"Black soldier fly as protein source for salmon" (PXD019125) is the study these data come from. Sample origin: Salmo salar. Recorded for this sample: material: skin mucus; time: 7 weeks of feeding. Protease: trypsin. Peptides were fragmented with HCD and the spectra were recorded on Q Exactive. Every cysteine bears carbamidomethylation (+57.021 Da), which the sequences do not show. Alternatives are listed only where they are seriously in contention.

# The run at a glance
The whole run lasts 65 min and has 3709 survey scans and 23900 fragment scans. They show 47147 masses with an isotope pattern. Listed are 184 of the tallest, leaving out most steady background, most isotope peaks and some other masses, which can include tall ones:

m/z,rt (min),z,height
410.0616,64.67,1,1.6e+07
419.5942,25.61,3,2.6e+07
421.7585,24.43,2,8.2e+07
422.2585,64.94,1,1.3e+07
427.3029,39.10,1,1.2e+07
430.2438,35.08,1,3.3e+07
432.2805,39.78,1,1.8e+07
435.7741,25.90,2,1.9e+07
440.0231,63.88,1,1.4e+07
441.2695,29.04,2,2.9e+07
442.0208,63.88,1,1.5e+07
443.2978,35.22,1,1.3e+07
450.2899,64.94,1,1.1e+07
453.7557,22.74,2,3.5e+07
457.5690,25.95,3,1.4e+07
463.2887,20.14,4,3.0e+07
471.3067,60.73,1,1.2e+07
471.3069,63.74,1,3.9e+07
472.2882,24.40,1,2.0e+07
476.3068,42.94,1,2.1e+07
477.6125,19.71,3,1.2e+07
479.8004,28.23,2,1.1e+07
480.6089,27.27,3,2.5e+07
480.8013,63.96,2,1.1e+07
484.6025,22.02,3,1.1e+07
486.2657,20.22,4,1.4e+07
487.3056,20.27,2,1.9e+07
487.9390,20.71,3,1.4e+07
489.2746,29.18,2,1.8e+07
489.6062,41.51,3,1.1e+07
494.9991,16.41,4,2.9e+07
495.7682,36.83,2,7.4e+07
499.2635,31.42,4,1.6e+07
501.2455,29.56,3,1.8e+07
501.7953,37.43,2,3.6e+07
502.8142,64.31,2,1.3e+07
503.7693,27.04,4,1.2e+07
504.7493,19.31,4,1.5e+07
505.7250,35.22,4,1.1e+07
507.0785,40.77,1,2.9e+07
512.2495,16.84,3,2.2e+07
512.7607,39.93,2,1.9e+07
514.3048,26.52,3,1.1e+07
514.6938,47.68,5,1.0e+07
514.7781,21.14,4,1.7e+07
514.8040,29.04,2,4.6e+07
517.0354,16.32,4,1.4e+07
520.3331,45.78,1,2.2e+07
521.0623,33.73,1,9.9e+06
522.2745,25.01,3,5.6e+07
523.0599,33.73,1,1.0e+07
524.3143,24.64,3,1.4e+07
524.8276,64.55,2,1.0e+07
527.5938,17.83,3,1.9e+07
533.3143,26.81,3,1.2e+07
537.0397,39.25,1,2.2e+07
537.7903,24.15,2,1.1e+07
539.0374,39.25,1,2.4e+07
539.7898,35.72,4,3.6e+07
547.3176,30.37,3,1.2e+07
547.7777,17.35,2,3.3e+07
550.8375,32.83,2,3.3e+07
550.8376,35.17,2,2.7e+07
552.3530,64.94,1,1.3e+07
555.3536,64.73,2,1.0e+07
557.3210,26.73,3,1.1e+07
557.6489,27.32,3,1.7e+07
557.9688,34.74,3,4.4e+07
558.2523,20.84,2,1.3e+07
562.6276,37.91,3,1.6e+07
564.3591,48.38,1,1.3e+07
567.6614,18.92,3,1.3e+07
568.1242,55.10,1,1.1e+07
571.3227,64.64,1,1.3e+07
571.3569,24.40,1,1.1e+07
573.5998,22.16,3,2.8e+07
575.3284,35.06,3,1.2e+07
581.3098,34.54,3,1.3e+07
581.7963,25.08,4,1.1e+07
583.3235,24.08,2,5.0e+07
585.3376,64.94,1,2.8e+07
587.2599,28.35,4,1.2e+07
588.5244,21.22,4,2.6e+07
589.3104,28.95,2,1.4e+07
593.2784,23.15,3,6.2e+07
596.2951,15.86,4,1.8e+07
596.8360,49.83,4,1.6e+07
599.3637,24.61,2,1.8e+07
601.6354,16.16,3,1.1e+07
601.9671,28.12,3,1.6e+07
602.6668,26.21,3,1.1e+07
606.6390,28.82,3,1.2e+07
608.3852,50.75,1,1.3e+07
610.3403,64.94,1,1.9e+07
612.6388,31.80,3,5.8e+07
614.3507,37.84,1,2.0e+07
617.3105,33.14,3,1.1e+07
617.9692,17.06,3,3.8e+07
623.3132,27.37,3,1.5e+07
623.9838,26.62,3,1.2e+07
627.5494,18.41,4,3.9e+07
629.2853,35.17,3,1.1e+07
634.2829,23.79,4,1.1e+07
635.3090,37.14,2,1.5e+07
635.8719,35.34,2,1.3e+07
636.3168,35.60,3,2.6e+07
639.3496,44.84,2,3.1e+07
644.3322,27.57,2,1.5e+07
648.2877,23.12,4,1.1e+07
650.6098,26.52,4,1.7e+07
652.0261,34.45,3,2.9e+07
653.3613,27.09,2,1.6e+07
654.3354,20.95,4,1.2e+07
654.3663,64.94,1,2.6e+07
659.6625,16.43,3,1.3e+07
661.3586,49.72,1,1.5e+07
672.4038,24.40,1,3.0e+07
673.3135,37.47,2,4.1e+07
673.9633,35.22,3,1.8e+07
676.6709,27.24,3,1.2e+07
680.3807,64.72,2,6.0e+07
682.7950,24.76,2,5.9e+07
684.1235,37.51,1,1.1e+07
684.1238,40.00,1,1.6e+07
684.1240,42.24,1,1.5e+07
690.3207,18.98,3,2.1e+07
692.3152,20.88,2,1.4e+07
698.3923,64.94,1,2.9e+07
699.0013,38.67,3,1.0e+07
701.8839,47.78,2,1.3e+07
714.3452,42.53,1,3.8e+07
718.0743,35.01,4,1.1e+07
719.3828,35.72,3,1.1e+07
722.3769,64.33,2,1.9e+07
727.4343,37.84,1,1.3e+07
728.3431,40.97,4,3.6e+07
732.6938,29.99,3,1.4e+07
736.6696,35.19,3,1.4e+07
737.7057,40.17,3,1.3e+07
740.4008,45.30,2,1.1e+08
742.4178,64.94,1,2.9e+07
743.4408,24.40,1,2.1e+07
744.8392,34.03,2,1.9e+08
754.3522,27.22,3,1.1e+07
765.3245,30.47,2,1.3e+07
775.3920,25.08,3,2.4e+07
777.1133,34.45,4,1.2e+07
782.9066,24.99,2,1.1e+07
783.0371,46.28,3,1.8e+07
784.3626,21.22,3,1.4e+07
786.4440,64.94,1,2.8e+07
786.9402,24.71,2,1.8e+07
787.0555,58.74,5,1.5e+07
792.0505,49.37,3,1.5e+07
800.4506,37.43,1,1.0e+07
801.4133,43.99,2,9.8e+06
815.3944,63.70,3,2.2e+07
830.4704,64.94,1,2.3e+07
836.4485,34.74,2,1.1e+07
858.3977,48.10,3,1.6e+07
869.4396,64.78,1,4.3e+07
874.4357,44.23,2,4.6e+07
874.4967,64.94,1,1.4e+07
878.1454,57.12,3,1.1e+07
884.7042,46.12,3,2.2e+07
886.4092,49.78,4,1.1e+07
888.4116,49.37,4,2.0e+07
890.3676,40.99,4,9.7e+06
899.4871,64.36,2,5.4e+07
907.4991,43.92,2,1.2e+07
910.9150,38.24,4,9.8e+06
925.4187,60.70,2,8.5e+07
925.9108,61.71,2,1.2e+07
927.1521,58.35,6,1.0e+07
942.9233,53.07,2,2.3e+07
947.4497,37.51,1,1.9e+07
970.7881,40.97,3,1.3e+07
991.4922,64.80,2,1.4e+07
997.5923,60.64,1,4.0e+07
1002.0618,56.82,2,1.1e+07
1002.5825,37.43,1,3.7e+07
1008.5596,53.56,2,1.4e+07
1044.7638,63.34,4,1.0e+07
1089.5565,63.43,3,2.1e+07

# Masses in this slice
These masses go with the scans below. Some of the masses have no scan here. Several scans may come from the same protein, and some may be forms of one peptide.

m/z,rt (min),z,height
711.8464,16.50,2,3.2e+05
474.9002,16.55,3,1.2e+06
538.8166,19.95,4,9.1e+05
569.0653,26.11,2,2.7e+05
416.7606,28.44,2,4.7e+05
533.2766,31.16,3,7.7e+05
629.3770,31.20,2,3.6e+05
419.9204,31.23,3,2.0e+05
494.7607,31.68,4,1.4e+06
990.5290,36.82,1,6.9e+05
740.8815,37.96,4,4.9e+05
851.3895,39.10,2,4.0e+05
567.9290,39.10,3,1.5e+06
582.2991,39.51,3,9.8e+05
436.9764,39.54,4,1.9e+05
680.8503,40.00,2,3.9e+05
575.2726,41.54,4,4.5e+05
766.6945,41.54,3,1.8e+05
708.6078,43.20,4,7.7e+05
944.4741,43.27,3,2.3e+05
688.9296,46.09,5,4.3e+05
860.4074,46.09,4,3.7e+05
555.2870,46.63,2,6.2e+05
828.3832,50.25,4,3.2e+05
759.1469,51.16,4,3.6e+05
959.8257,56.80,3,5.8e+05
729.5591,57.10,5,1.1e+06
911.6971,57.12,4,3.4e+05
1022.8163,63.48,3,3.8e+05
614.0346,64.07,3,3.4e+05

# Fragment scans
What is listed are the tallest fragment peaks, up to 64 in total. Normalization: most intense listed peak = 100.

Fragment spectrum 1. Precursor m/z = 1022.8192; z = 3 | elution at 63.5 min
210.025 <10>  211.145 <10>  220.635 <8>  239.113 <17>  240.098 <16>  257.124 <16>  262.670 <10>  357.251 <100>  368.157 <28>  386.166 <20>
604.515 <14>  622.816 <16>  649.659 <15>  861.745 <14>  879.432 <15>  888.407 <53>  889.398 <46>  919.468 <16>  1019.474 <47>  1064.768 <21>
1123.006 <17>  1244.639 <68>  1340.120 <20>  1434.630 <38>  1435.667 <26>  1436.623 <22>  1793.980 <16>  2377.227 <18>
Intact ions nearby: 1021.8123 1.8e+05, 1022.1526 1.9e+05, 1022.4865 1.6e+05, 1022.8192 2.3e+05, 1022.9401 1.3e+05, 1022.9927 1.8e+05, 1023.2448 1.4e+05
Candidate peptides: {"QGAEPPTFTGWFQAWDPKMWETDPLK with an M+3 precursor": "tentative, 60%", "other": "tentative, 40%"}
Marked peaks: {"PL internal": 211.145, "b3-H2O": 239.113, "b3-NH3": 240.098, "b3": 257.124, "y3": 357.251, "b4-H2O": 368.157, "b4": 386.166, "y10^2+": 622.816, "y8": 1019.474, "y10": 1244.639}

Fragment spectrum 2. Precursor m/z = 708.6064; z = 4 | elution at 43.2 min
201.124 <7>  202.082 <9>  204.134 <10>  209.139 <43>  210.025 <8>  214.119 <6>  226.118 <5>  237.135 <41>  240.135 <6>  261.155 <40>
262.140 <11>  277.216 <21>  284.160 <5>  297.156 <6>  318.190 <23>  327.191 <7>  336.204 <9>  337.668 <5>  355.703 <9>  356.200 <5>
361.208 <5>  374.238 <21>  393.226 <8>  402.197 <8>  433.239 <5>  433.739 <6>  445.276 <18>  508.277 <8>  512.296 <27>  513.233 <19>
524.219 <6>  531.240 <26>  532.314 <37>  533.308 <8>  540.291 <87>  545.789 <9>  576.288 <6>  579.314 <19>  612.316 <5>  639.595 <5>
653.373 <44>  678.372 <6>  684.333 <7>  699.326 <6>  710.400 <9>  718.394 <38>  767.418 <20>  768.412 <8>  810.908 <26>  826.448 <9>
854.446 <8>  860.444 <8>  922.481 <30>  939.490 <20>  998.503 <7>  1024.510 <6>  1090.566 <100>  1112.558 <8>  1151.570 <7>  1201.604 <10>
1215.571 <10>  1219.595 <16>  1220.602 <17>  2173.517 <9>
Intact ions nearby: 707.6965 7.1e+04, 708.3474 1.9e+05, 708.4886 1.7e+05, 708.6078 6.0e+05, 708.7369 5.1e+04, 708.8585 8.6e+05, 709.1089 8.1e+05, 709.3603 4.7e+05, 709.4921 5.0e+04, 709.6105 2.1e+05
Candidate peptides: {"HVVGFLGGSGSNVSEGKEPAGFWSALGGK": "firm, 99%"}
Marked peaks: {"SN internal": 202.082, "y2": 204.134, "a2": 209.139, "NV internal": 214.119, "PAG internal": 226.118, "b2": 237.135, "y3": 261.155, "b3-H2O": 318.190, "b6^2+": 327.191, "b3": 336.204, "b7^2+": 355.703, "y4": 374.238, "b4": 393.226, "SEGK internal": 402.197, "y8^2+": 433.239, "y5": 445.276, "a5": 512.296, "y6": 532.314, "b5": 540.291, "y11^2+": 545.789, "b6": 653.373, "b7": 710.400, "y7": 718.394, "b8": 767.418, "y16^2+": 810.908, "b9": 854.446, "y17^2+": 860.444, "y9": 922.481, "b11": 998.503, "y11": 1090.566, "b12": 1112.558, "y12-H2O": 1201.604, "y12": 1219.595, "b25-H2O^2+": 1220.602}
Likely co-fragmented peptide: TVM[Oxidation]ENFVAFVDK (2+), giving b2 201.124, y2 262.140, y3 361.208, y4 508.277, y5 579.314, y8 939.490, y10 1215.571

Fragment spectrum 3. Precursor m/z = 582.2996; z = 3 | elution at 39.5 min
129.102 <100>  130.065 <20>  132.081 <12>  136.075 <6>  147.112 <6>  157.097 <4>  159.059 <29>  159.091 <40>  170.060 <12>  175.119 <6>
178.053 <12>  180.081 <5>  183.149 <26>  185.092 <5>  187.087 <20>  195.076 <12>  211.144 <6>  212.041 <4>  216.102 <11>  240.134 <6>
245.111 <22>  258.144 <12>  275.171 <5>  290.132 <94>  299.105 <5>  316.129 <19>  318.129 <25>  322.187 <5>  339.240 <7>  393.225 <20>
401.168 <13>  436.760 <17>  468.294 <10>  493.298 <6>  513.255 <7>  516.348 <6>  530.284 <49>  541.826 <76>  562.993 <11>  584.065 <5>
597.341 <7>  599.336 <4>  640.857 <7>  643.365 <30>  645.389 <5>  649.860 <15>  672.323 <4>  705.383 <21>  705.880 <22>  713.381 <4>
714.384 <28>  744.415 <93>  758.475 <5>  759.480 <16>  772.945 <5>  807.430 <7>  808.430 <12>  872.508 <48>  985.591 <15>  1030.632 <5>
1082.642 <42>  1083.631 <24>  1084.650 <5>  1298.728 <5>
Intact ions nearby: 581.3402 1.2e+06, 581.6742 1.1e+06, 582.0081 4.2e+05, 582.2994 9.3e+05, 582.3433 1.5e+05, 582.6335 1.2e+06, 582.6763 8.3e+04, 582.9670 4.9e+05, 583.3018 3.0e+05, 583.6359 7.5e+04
Candidate peptides: {"MWETDPLKTIHARF": "firm, 99%"}
Marked peaks: {"immonium W": 159.091, "PL-CO internal": 183.149, "PL internal": 211.144, "a2": 290.132, "WE internal": 316.129, "b2": 318.129, "y2": 322.187, "PLK internal": 339.240, "y3": 393.225, "y7^2+": 436.760, "y8^2+": 493.298, "y4-NH3": 513.255, "y4": 530.284, "y9^2+": 541.826, "y10^2+": 599.336, "y11-H2O^2+": 640.857, "y5": 643.365, "y11^2+": 649.860, "y12-H2O^2+": 705.383, "y12-NH3^2+": 705.880, "y12^2+": 714.384, "y6": 744.415, "y13^2+": 807.430, "y7": 872.508, "y8": 985.591, "y9": 1082.642, "y11": 1298.728}
Likely co-fragmented peptide: KAPSSELSALIEKLQK (3+), giving y1 147.112, y2 275.171, y4 516.348, y5 645.389, b7 713.381, y6 758.475

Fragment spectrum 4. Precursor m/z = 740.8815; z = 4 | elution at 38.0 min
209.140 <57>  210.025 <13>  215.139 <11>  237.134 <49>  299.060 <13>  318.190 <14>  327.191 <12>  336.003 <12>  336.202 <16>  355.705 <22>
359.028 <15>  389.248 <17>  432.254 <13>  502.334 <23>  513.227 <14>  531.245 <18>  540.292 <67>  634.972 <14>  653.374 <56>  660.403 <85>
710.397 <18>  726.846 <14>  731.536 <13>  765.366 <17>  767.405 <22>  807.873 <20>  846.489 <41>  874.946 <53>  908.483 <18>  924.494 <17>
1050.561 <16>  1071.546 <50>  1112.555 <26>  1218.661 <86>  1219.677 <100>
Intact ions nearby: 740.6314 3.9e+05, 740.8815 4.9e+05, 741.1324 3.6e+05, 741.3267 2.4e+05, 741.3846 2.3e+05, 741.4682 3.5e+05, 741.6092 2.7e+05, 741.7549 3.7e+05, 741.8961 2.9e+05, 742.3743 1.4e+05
Candidate peptides: {"HVVGFLGGSGSNVSEGKEPAGFWSALGGKK with an M+1 precursor": "good, 90%"}
Marked peaks: {"a2": 209.140, "b2": 237.134, "b3-H2O": 318.190, "b6^2+": 327.191, "b3": 336.202, "b7^2+": 355.705, "y4": 389.248, "y5": 502.334, "b5": 540.292, "b6": 653.374, "y7": 660.403, "b7": 710.397, "y8": 846.489, "y17^2+": 874.946, "y18^2+": 924.494, "y10": 1050.561, "b12": 1112.555, "y12": 1218.661}

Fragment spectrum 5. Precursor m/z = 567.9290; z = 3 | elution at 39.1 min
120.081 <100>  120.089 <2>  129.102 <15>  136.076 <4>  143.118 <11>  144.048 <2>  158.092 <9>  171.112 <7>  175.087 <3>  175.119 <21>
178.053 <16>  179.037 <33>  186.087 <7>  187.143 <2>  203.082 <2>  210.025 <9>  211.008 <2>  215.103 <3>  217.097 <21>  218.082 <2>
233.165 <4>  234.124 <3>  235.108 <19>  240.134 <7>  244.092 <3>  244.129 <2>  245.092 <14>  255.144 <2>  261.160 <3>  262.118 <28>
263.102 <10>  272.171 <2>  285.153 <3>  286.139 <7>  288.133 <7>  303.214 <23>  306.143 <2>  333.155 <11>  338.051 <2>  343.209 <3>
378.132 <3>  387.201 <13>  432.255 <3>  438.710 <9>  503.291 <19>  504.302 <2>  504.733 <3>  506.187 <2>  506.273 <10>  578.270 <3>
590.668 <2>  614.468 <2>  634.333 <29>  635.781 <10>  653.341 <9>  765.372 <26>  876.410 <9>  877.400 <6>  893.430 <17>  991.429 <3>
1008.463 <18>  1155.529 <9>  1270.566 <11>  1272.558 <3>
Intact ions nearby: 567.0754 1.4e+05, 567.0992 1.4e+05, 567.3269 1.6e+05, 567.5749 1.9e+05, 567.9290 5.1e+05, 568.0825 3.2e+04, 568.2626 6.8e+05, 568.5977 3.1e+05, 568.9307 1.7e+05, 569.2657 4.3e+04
Candidate peptides: {"FNAVDFDQMMAEKR": "firm, 99%"}
Marked peaks: {"immonium F": 120.081, "AV-CO internal": 143.118, "y1-NH3": 158.092, "AV internal": 171.112, "y1": 175.119, "NA internal": 186.087, "VD internal": 215.103, "a2": 234.124, "DF-CO internal": 235.108, "DQ internal": 244.092, "b2-NH3": 245.092, "b2": 262.118, "DF internal": 263.102, "NAV internal": 285.153, "AVD internal": 286.139, "y2": 303.214, "b3": 333.155, "DFD internal": 378.132, "y3": 432.255, "y7-NH3^2+": 438.710, "y4": 503.291, "y8^2+": 504.733, "DFDQ internal": 506.187, "y9^2+": 578.270, "y5": 634.333, "y10^2+": 635.781, "y6": 765.372, "y7-NH3": 876.410, "y7": 893.430, "y8-NH3": 991.429, "y8": 1008.463, "y9": 1155.529, "y10": 1270.566}

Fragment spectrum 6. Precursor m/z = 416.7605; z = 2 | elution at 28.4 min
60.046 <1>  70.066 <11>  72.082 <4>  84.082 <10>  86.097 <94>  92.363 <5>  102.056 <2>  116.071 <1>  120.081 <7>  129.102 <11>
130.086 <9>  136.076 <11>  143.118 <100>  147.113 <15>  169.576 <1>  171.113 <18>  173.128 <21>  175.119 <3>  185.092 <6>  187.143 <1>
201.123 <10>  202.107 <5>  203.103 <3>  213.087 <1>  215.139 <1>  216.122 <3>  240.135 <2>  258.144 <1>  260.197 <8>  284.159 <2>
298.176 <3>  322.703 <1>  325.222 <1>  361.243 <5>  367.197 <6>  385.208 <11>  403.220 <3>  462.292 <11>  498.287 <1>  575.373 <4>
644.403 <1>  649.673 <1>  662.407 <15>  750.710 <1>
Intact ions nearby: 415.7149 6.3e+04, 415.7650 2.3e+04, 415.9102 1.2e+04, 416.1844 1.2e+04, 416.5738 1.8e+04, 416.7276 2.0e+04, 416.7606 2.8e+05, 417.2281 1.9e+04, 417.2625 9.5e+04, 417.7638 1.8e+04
Candidate peptides: {"GLSITTIK": "firm, 99%"}
Marked peaks: {"immonium K-NH3": 84.082, "immonium L/I": 86.097, "y1-H2O": 129.102, "y1-NH3": 130.086, "a2": 143.118, "y1": 147.113, "b2": 171.113, "LS-CO internal": 173.128, "TT-H2O internal": 185.092, "IT-CO internal": 187.143, "LS internal": 201.123, "TT internal": 203.103, "IT internal": 215.139, "b3-H2O": 240.135, "b3": 258.144, "y2": 260.197, "y6-H2O^2+": 322.703, "y3": 361.243, "SITT internal": 403.220, "y4": 462.292, "y5": 575.373, "y6-H2O": 644.403, "y6": 662.407}

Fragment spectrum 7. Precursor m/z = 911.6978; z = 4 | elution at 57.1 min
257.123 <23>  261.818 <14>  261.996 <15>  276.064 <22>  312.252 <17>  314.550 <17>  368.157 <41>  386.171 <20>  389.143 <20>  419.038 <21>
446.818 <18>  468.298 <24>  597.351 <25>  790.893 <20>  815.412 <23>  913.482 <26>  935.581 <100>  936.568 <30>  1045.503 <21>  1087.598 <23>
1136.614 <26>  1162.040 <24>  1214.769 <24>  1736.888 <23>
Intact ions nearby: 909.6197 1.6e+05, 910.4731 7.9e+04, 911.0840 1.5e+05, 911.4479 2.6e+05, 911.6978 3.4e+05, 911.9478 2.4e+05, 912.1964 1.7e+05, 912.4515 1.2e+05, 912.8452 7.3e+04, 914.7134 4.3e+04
Candidate peptides: {"QGAEPPTFTGWFQAWDPKMWETDPLKTIHAR with an M+2 precursor": "tentative, 60%", "other": "tentative, 40%"}
Marked peaks: {"b3": 257.123, "b4-H2O": 368.157, "b4": 386.171, "y8^2+": 468.298, "y5": 597.351, "y13-NH3^2+": 790.893, "y8": 935.581}

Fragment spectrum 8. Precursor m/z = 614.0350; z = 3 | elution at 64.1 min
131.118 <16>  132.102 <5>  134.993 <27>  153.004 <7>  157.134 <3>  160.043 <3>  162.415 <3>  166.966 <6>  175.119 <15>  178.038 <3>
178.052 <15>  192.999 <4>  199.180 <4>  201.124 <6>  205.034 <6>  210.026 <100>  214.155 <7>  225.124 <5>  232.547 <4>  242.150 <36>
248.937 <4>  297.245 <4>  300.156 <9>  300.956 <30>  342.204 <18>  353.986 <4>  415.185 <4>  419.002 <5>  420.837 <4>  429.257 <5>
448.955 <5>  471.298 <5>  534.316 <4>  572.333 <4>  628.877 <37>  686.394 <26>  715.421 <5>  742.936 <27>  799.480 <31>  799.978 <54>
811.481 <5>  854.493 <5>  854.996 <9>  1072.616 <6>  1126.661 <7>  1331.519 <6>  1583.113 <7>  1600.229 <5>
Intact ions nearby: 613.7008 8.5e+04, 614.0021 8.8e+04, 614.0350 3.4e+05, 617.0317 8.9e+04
Candidate peptides: {"IQIIDIAMILAEAIRR with an M+1 precursor": "firm, 99%"}
Marked peaks: {"y1": 175.119, "a2": 214.155, "b2-NH3": 225.124, "b2": 242.150, "DIA internal": 300.156, "IID internal": 342.204, "y8^2+": 471.298, "y10^2+": 572.333, "y11^2+": 628.877, "y12^2+": 686.394, "y6": 715.421, "y13^2+": 742.936, "y14^2+": 799.480, "y14^2+ 13C": 799.978, "y7-NH3": 811.481, "y15-H2O^2+": 854.493, "y15-NH3^2+": 854.996, "y9": 1072.616}

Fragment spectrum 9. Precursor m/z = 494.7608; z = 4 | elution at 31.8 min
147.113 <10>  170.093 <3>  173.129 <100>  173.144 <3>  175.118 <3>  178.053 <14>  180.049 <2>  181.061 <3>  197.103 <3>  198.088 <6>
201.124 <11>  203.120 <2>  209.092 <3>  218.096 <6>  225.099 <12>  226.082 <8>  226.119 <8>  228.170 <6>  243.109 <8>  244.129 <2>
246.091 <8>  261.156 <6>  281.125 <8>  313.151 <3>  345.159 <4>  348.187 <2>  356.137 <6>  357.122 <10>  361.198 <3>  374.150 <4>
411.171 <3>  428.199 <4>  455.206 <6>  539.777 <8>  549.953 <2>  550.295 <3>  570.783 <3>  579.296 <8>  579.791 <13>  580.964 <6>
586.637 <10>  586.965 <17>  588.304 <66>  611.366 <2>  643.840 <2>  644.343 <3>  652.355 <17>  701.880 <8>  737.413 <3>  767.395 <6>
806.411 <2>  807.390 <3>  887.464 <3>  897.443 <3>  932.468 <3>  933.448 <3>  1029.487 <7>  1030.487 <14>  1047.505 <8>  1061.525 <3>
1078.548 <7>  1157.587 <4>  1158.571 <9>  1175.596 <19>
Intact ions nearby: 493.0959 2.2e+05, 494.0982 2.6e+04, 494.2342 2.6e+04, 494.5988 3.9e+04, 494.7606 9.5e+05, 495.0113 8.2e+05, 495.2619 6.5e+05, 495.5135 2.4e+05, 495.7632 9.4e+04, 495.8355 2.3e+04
Candidate peptides: {"SLQNMVKPPRLFGCSNK": "firm, 99%"}
Marked peaks: {"y1": 147.113, "a2": 173.129, "b2": 201.124, "NM-CO internal": 218.096, "VK internal": 228.170, "QN internal": 243.109, "y2-NH3": 244.129, "NM internal": 246.091, "y2": 261.156, "NMV internal": 345.159, "y3": 348.187, "QNM internal": 374.150, "y9^2+": 539.777, "y14^3+": 549.953, "y10-H2O^2+": 579.296, "y10-NH3^2+": 579.791, "y10^2+": 588.304, "PPRLF internal": 611.366, "y11-NH3^2+": 643.840, "y11-NH3^2+ 13C": 644.343, "y11^2+": 652.355, "y12^2+": 701.880, "y13^2+": 767.395, "b14-NH3^2+": 806.411, "y7-H2O": 807.390, "y9-NH3": 1061.525, "y9": 1078.548, "y10-H2O": 1157.587, "y10-NH3": 1158.571, "y10": 1175.596}

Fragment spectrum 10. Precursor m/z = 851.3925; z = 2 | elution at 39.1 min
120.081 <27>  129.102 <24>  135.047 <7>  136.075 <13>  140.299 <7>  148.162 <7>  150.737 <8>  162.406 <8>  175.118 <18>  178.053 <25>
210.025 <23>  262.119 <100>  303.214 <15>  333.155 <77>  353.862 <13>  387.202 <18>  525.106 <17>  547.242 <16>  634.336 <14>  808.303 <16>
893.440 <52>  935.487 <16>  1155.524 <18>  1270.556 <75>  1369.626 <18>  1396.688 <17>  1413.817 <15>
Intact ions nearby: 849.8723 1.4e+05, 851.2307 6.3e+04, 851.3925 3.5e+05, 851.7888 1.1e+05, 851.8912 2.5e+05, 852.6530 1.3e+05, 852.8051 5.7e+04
The same neutral mass as scan 5, in a different charge state and at about the same time. The peaks in common include scan 5's b2, b3, y1, y2, y5, y7, y9 and y10.
Candidate peptides: {"FNAVDFDQMMAEKR": "firm, 99%"}
Marked peaks: {"immonium F": 120.081, "y1": 175.118, "b2": 262.119, "y2": 303.214, "b3": 333.155, "y5": 634.336, "y7": 893.440, "y9": 1155.524, "y10": 1270.556, "y11": 1369.626}

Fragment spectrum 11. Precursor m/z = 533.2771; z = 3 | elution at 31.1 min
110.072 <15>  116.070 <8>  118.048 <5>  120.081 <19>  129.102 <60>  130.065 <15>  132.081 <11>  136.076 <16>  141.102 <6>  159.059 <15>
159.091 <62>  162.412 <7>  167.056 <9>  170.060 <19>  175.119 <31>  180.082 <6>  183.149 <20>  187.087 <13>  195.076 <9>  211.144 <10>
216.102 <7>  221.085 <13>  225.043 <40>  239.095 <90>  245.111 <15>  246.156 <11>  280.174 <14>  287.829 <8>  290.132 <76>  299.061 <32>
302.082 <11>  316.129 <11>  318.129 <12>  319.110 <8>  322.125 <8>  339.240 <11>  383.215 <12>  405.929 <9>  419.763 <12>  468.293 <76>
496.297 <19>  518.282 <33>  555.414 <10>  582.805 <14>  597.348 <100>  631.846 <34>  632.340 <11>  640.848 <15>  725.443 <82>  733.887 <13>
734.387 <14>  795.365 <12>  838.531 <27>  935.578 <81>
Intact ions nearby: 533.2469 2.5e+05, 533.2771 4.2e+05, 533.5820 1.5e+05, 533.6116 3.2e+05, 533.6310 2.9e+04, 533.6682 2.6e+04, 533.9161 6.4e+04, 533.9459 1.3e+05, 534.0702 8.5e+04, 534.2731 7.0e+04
Relative to scan 3, this peptide measures about 147.07 Da lighter. Shared peaks include scan 3's b2. Moved by the same mass: that scan's y2 to 175.119 (y1 here), y3 to 246.156 (y2 here), y4 to 383.215 (y3 here), y5 to 496.297 (y4 here), y6 to 597.348 (y5 here).
Candidate peptides: {"MWETDPLKTIHAR": "firm, 99%"}
Marked peaks: {"immonium H": 110.072, "immonium W": 159.091, "y1": 175.119, "PL-CO internal": 183.149, "PL internal": 211.144, "y2": 246.156, "a2": 290.132, "WE internal": 316.129, "b2": 318.129, "PLK internal": 339.240, "y3": 383.215, "y7^2+": 419.763, "y8^2+": 468.293, "y4": 496.297, "y5": 597.348, "y11-H2O^2+": 631.846, "y11-NH3^2+": 632.340, "y11^2+": 640.848, "y6": 725.443, "y12^2+": 733.887, "y12^2+ 13C": 734.387, "y7": 838.531, "y8": 935.578}

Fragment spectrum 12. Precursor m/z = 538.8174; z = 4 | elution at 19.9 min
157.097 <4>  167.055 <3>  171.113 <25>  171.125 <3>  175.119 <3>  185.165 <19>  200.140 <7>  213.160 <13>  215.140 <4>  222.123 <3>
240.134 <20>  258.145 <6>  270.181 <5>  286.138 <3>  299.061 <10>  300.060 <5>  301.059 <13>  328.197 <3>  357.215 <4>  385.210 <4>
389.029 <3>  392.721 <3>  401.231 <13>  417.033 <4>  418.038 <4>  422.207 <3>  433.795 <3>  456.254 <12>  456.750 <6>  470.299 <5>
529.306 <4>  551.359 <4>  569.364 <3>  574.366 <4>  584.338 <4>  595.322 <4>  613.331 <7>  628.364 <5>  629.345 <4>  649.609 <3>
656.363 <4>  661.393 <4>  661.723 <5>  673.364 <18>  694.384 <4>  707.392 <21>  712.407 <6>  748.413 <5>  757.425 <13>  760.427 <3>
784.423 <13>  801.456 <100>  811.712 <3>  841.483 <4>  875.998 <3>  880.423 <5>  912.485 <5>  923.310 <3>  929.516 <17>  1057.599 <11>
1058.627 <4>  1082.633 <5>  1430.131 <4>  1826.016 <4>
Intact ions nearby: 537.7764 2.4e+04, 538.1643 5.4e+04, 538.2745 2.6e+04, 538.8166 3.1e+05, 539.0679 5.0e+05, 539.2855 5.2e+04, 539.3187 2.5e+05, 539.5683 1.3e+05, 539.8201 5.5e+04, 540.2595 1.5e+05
Candidate peptides: unknown

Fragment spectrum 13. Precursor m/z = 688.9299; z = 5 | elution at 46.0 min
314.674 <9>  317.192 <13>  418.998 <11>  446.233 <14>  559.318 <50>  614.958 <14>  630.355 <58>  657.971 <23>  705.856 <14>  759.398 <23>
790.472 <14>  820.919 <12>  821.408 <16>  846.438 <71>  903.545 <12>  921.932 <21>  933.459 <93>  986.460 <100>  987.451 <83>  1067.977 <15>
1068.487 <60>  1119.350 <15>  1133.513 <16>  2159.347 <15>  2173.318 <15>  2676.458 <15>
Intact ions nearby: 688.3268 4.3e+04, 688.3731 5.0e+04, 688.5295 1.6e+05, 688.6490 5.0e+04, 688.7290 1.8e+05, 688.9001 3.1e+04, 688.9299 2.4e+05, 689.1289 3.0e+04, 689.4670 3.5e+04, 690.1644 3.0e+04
Candidate peptides: {"KARVDEFPLCGHMVSDEYEQLSSEALEAAR with an M+3 precursor": "good, 90%"}
Marked peaks: {"y3": 317.192, "y4": 446.233, "y5": 559.318, "b16^3+": 614.958, "y6": 630.355, "b17^3+": 657.971, "b12^2+": 705.856, "y7": 759.398, "b7": 846.438, "b16^2+": 921.932, "y9": 933.459, "b17^2+": 986.460, "b18^2+": 1067.977, "b18^2+ 13C": 1068.487}

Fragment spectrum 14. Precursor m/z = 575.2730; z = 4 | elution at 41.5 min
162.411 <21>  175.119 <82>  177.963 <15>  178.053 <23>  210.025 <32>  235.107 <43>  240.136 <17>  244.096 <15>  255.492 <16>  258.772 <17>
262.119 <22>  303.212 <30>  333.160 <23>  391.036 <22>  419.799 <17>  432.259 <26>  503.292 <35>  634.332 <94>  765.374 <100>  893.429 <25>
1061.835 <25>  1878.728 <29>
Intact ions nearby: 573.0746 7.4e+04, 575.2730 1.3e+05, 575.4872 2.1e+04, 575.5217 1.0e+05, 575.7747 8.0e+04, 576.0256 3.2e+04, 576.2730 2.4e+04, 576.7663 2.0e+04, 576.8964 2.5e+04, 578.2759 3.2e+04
Compared with scan 10, this peptide measures about 596.29 Da heavier. Recurring here: scan 10's y1, y2, y5 and y7.
Candidate peptides: {"YGFTKFNAVDFDQMMAEKR": "good, 90%"}
Marked peaks: {"y1": 175.119, "FN internal": 262.119, "y2": 303.212, "y3": 432.259, "y4": 503.292, "y5": 634.332, "y6": 765.374, "y7": 893.429}

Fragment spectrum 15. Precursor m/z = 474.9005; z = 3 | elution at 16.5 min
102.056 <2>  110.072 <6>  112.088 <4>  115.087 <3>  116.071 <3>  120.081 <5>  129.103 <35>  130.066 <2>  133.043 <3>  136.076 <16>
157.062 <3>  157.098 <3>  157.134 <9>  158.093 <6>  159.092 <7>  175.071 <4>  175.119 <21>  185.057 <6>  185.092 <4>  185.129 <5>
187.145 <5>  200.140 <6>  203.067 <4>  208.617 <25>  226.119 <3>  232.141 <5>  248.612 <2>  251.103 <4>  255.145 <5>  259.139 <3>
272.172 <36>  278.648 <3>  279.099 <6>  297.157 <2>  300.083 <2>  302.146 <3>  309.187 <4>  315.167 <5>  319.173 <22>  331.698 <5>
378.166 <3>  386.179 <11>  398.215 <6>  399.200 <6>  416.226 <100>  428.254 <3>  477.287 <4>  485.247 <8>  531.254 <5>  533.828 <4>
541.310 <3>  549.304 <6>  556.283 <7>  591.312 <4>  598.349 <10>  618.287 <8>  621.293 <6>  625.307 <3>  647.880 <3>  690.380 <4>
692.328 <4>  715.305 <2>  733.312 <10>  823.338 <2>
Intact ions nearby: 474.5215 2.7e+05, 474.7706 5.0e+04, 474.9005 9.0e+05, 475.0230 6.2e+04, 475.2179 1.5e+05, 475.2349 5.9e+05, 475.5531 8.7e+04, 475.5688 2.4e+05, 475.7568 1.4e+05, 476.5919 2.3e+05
Candidate peptides: {"IAKDYVDSDPSGR": "firm, 99%"}
Marked peaks: {"immonium R-NH3": 112.088, "immonium Y": 136.076, "PS-CO internal": 157.098, "a2": 157.134, "y1-NH3": 158.093, "DS-CO internal": 175.071, "y1": 175.119, "DS-H2O internal": 185.057, "PS internal": 185.092, "b2": 185.129, "AK internal": 200.140, "DS internal": 203.067, "y4^2+": 208.617, "y2": 232.141, "DY-CO internal": 251.103, "DY internal": 279.099, "y3-NH3": 302.146, "AKD internal": 315.167, "y3": 319.173, "DYV internal": 378.166, "y4-H2O": 398.215, "y4-NH3": 399.200, "y4": 416.226, "b4": 428.254, "y5": 531.254, "b5": 591.312, "y6": 618.287, "b6": 690.380, "y7-H2O": 715.305, "y7": 733.312}

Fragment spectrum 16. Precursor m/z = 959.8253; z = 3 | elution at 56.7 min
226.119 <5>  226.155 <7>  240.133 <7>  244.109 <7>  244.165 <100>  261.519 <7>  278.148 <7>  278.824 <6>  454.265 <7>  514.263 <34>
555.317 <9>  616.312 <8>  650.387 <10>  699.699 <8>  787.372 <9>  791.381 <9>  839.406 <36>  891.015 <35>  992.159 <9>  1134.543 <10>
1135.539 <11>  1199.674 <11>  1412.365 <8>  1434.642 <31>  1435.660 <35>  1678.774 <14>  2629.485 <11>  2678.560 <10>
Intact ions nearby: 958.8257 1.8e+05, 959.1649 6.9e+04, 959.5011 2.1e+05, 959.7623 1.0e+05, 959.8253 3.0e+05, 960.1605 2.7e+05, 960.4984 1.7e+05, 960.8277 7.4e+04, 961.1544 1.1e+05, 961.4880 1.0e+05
Candidate peptides: {"GLSITTIKQGAEPPTFTGWFQAWDPK with an M+1 precursor": "tentative, 60%", "other": "tentative, 40%"}
Marked peaks: {"y2-H2O": 226.155, "b3-H2O": 240.133, "GW internal": 244.109, "y2": 244.165, "b5-H2O": 454.265, "b6-H2O": 555.317, "y5": 616.312, "y14^2+": 839.406, "y9": 1134.543, "y9 13C": 1135.539, "b12": 1199.674}

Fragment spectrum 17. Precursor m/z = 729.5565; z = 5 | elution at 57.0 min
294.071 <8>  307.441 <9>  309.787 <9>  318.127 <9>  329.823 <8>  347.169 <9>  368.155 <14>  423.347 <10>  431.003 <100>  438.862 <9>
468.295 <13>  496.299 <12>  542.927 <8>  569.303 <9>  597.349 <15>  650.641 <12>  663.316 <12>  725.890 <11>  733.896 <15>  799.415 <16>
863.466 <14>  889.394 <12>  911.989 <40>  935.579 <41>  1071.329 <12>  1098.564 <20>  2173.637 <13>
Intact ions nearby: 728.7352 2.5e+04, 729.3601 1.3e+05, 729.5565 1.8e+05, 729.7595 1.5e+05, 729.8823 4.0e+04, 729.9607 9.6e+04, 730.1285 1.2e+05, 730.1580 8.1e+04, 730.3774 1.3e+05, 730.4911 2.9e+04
Candidate peptides: {"QGAEPPTFTGWFQAWDPKMWETDPLKTIHAR with an M+2 precursor": "speculative, 35%", "QGAEPPTFTGWFQ[Deamidated]AWDPKMWETDPLKTIHAR with an M+1 precursor": "speculative, 25%", "other": "tentative, 40%"}
The 1 Da shift has two readings: isotope or deamidation.
Marked peaks for the first candidate: {"MW internal": 318.127, "b4-H2O": 368.155, "y8^2+": 468.295, "y4": 496.299, "y5": 597.349, "b7-H2O": 663.316, "y12^2+": 733.896, "y13^2+": 799.415, "y14^2+": 863.466, "y15^2+": 911.989, "y8": 935.579}

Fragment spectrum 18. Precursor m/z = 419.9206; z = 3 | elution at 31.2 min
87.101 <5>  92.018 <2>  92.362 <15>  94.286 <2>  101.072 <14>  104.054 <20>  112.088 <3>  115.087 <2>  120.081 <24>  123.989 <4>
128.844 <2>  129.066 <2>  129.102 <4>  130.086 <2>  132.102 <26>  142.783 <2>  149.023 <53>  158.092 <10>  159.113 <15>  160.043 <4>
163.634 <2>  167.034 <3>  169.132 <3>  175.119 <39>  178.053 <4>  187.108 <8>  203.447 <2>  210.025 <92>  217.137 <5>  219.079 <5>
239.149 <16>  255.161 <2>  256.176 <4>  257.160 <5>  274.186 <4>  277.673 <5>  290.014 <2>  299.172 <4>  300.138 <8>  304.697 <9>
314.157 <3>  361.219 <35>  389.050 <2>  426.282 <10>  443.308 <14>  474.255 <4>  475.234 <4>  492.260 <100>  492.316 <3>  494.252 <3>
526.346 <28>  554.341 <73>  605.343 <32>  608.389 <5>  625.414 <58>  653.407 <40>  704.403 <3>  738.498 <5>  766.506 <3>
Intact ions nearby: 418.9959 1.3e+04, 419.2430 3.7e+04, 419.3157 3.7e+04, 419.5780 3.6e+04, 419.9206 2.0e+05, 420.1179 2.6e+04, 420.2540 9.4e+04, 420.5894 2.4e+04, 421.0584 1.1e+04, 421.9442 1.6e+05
Candidate peptides: {"VRIGQVIMSVR": "firm, 99%"}
Marked peaks: {"immonium Q": 101.072, "immonium M": 104.054, "immonium R-NH3": 112.088, "y1-NH3": 158.092, "SV-CO internal": 159.113, "y1": 175.119, "SV internal": 187.108, "MS internal": 219.079, "b2-NH3": 239.149, "b2": 256.176, "y2-NH3": 257.160, "y2": 274.186, "b5^2+": 277.673, "IGQ internal": 299.172, "y3": 361.219, "b4": 426.282, "y4-NH3": 475.234, "y4": 492.260, "a5": 526.346, "b5": 554.341, "y5": 605.343, "a6": 625.414, "b6": 653.407}

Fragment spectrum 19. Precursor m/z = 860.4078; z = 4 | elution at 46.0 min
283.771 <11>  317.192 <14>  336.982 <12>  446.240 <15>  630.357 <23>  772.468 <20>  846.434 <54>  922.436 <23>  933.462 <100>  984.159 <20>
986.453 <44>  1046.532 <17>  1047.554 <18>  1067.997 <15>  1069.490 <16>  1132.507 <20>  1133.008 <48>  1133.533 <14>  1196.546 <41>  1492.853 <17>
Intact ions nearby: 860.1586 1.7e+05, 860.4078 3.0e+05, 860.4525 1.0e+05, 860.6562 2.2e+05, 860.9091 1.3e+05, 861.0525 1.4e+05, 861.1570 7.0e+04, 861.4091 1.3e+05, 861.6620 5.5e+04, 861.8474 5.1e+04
Candidate peptides: {"KARVDEFPLCGHMVSDEYEQLSSEALEAAR with an M+1 precursor": "good, 90%"}
Marked peaks: {"y3": 317.192, "y4": 446.240, "y6": 630.357, "b7": 846.434, "y9": 933.462, "b17^2+": 986.453, "y10": 1046.532, "b18^2+": 1067.997, "b19^2+": 1132.507, "b19^2+ 13C": 1133.008, "b20^2+": 1196.546}

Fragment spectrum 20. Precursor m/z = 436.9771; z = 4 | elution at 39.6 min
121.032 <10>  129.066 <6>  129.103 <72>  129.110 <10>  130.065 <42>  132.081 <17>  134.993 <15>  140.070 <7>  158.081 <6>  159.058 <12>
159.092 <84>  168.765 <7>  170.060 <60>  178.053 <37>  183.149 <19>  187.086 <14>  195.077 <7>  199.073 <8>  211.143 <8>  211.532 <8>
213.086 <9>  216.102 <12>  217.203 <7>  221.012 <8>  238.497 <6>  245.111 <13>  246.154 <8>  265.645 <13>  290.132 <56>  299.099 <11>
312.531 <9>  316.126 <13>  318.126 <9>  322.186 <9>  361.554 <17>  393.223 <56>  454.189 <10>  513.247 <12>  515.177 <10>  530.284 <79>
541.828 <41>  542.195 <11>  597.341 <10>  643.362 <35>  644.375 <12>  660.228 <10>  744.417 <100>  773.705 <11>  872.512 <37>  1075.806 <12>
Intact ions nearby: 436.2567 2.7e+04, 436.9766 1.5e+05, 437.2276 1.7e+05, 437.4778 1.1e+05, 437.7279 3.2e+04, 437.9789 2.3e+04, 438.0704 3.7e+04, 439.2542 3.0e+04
Same neutral mass as scan 3, at another charge and at about the same time. Shared peaks include scan 3's b2, y2, y3, y4, y5, y6, y7 and y9^2+.
Candidate peptides: {"MWETDPLKTIHARF": "firm, 99%"}
Marked peaks: {"immonium W": 159.092, "PL-CO internal": 183.149, "PL internal": 211.143, "DP internal": 213.086, "y4^2+": 265.645, "a2": 290.132, "WE internal": 316.126, "b2": 318.126, "y2": 322.186, "y9^3+": 361.554, "y3": 393.223, "y4": 530.284, "y9^2+": 541.828, "y5": 643.362, "y6": 744.417, "y7": 872.512}

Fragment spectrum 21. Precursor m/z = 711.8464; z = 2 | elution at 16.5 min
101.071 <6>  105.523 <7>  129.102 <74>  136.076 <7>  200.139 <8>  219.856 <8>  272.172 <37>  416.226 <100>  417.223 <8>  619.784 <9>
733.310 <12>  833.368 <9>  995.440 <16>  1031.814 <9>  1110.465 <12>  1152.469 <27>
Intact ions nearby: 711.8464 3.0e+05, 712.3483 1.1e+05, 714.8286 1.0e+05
Candidate peptides: {"IAKDYVDSDPSGR": "good, 90%"}
Marked peaks: {"immonium Y": 136.076, "AK internal": 200.139, "y4": 416.226, "y11^2+": 619.784, "y7": 733.310, "y9": 995.440, "y10": 1110.465}

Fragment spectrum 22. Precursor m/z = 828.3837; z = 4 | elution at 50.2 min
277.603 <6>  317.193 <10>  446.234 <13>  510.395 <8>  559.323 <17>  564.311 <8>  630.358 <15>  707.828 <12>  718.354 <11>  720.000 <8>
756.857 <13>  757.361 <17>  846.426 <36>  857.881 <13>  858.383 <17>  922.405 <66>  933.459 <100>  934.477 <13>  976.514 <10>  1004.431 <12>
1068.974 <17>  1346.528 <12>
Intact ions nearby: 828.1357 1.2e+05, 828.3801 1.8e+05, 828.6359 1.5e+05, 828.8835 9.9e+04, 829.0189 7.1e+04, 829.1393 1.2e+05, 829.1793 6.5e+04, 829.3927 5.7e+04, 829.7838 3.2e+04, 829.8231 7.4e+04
Candidate peptides: {"ARVDEFPLCGHMVSDEYEQLSSEALEAAR with an M+1 precursor": "good, 90%"}
Marked peaks: {"y3": 317.193, "y4": 446.234, "y5": 559.323, "y6": 630.358, "b6": 718.354, "b13^2+": 756.857, "b13^2+ 13C": 757.361, "y8": 846.426, "b15^2+": 857.881, "b15^2+ 13C": 858.383, "b16^2+": 922.405, "y9": 933.459}

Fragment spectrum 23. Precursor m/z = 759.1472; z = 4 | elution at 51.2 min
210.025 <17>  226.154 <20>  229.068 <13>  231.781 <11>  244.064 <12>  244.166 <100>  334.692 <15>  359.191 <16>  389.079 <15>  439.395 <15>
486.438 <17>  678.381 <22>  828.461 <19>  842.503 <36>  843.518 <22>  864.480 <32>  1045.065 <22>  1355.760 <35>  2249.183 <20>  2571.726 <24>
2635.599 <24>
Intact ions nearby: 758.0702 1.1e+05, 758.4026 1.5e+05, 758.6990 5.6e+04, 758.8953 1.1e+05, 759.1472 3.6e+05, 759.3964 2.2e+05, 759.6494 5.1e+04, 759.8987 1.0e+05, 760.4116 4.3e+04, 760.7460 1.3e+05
Candidate peptides: {"RGLSITTIKQGAEPPTFTGWFQAWDPK with an M+1 precursor": "tentative, 60%", "other": "tentative, 40%"}
Marked peaks: {"y2-H2O": 226.154, "y2": 244.166, "y3": 359.191, "b13^2+": 678.381, "b8": 842.503, "b13": 1355.760}

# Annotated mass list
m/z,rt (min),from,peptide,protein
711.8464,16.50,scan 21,IAKDYVDSDPSGR,Macrophage-capping protein (A0A1S3QZ97)
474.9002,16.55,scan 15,IAKDYVDSDPSGR,Macrophage-capping protein (A0A1S3QZ97)
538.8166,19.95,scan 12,unknown,-
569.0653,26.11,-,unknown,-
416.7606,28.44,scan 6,GLSITTIK,Macrophage-capping protein (A0A1S3QZ97)
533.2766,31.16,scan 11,MWETDPLKTIHAR,Macrophage-capping protein (A0A1S3QZ97)
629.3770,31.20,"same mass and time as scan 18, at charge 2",VRIGQVIMSVR,RL10
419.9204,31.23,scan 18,VRIGQVIMSVR,RL10
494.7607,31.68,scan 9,SLQNMVKPPRLFGCSNK,Macrophage-capping protein (A0A1S3QZ97)
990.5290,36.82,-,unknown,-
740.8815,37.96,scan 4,HVVGFLGGSGSNVSEGKEPAGFWSALGGKK with an M+1 precursor,Macrophage-capping protein (A0A1S3QZ97)
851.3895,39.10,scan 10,FNAVDFDQMMAEKR,RL10
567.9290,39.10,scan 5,FNAVDFDQMMAEKR,RL10
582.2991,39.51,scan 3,MWETDPLKTIHARF,Macrophage-capping protein (A0A1S3QZ97)
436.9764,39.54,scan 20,MWETDPLKTIHARF,Macrophage-capping protein (A0A1S3QZ97)
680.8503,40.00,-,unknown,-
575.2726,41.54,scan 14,YGFTKFNAVDFDQMMAEKR,RL10
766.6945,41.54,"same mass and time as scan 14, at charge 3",YGFTKFNAVDFDQMMAEKR,RL10
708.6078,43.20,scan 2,HVVGFLGGSGSNVSEGKEPAGFWSALGGK,Macrophage-capping protein (A0A1S3QZ97)
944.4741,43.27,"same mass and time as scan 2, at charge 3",HVVGFLGGSGSNVSEGKEPAGFWSALGGK,Macrophage-capping protein (A0A1S3QZ97)
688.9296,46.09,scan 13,KARVDEFPLCGHMVSDEYEQLSSEALEAAR with an M+3 precursor,RL10
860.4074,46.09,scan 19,KARVDEFPLCGHMVSDEYEQLSSEALEAAR with an M+1 precursor,RL10
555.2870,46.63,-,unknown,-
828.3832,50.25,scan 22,ARVDEFPLCGHMVSDEYEQLSSEALEAAR with an M+1 precursor,RL10
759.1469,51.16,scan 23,RGLSITTIKQGAEPPTFTGWFQAWDPK with an M+1 precursor (uncertain),"Macrophage-capping protein (A0A1S3QZ97), if the peptide is right"
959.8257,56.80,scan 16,GLSITTIKQGAEPPTFTGWFQAWDPK with an M+1 precursor (uncertain),"Macrophage-capping protein (A0A1S3QZ97), if the peptide is right"
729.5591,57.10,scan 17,QGAEPPTFTGWFQAWDPKMWETDPLKTIHAR with an M+2 precursor (only a guess),"Macrophage-capping protein (A0A1S3QZ97), if the peptide is right"
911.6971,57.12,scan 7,QGAEPPTFTGWFQAWDPKMWETDPLKTIHAR with an M+2 precursor (uncertain),"Macrophage-capping protein (A0A1S3QZ97), if the peptide is right"
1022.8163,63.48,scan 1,QGAEPPTFTGWFQAWDPKMWETDPLK with an M+3 precursor (uncertain),"Macrophage-capping protein (A0A1S3QZ97), if the peptide is right"
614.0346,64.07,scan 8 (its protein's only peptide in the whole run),IQIIDIAMILAEAIRR with an M+1 precursor,PRPS2 (rests on one peptide)

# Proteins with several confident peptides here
- Scans 2, 3, 4, 6, 9, 11, 15, 20 and 21: 7 peptides of Macrophage-capping protein (LOC106598932, A0A1S3QZ97). These scans cover residues 564-593, 600-616, 667-679, 681-688 and 707-720 of its 720 residues. Scans 1, 7, 16, 17 and 23 may belong here too.
- Scans 5, 10, 13, 14, 18, 19 and 22: 5 peptides of 60S ribosomal protein L10 (RL10, C0H7L1). These scans cover residues 87-116, 176-186 and 218-236 of its 262 residues.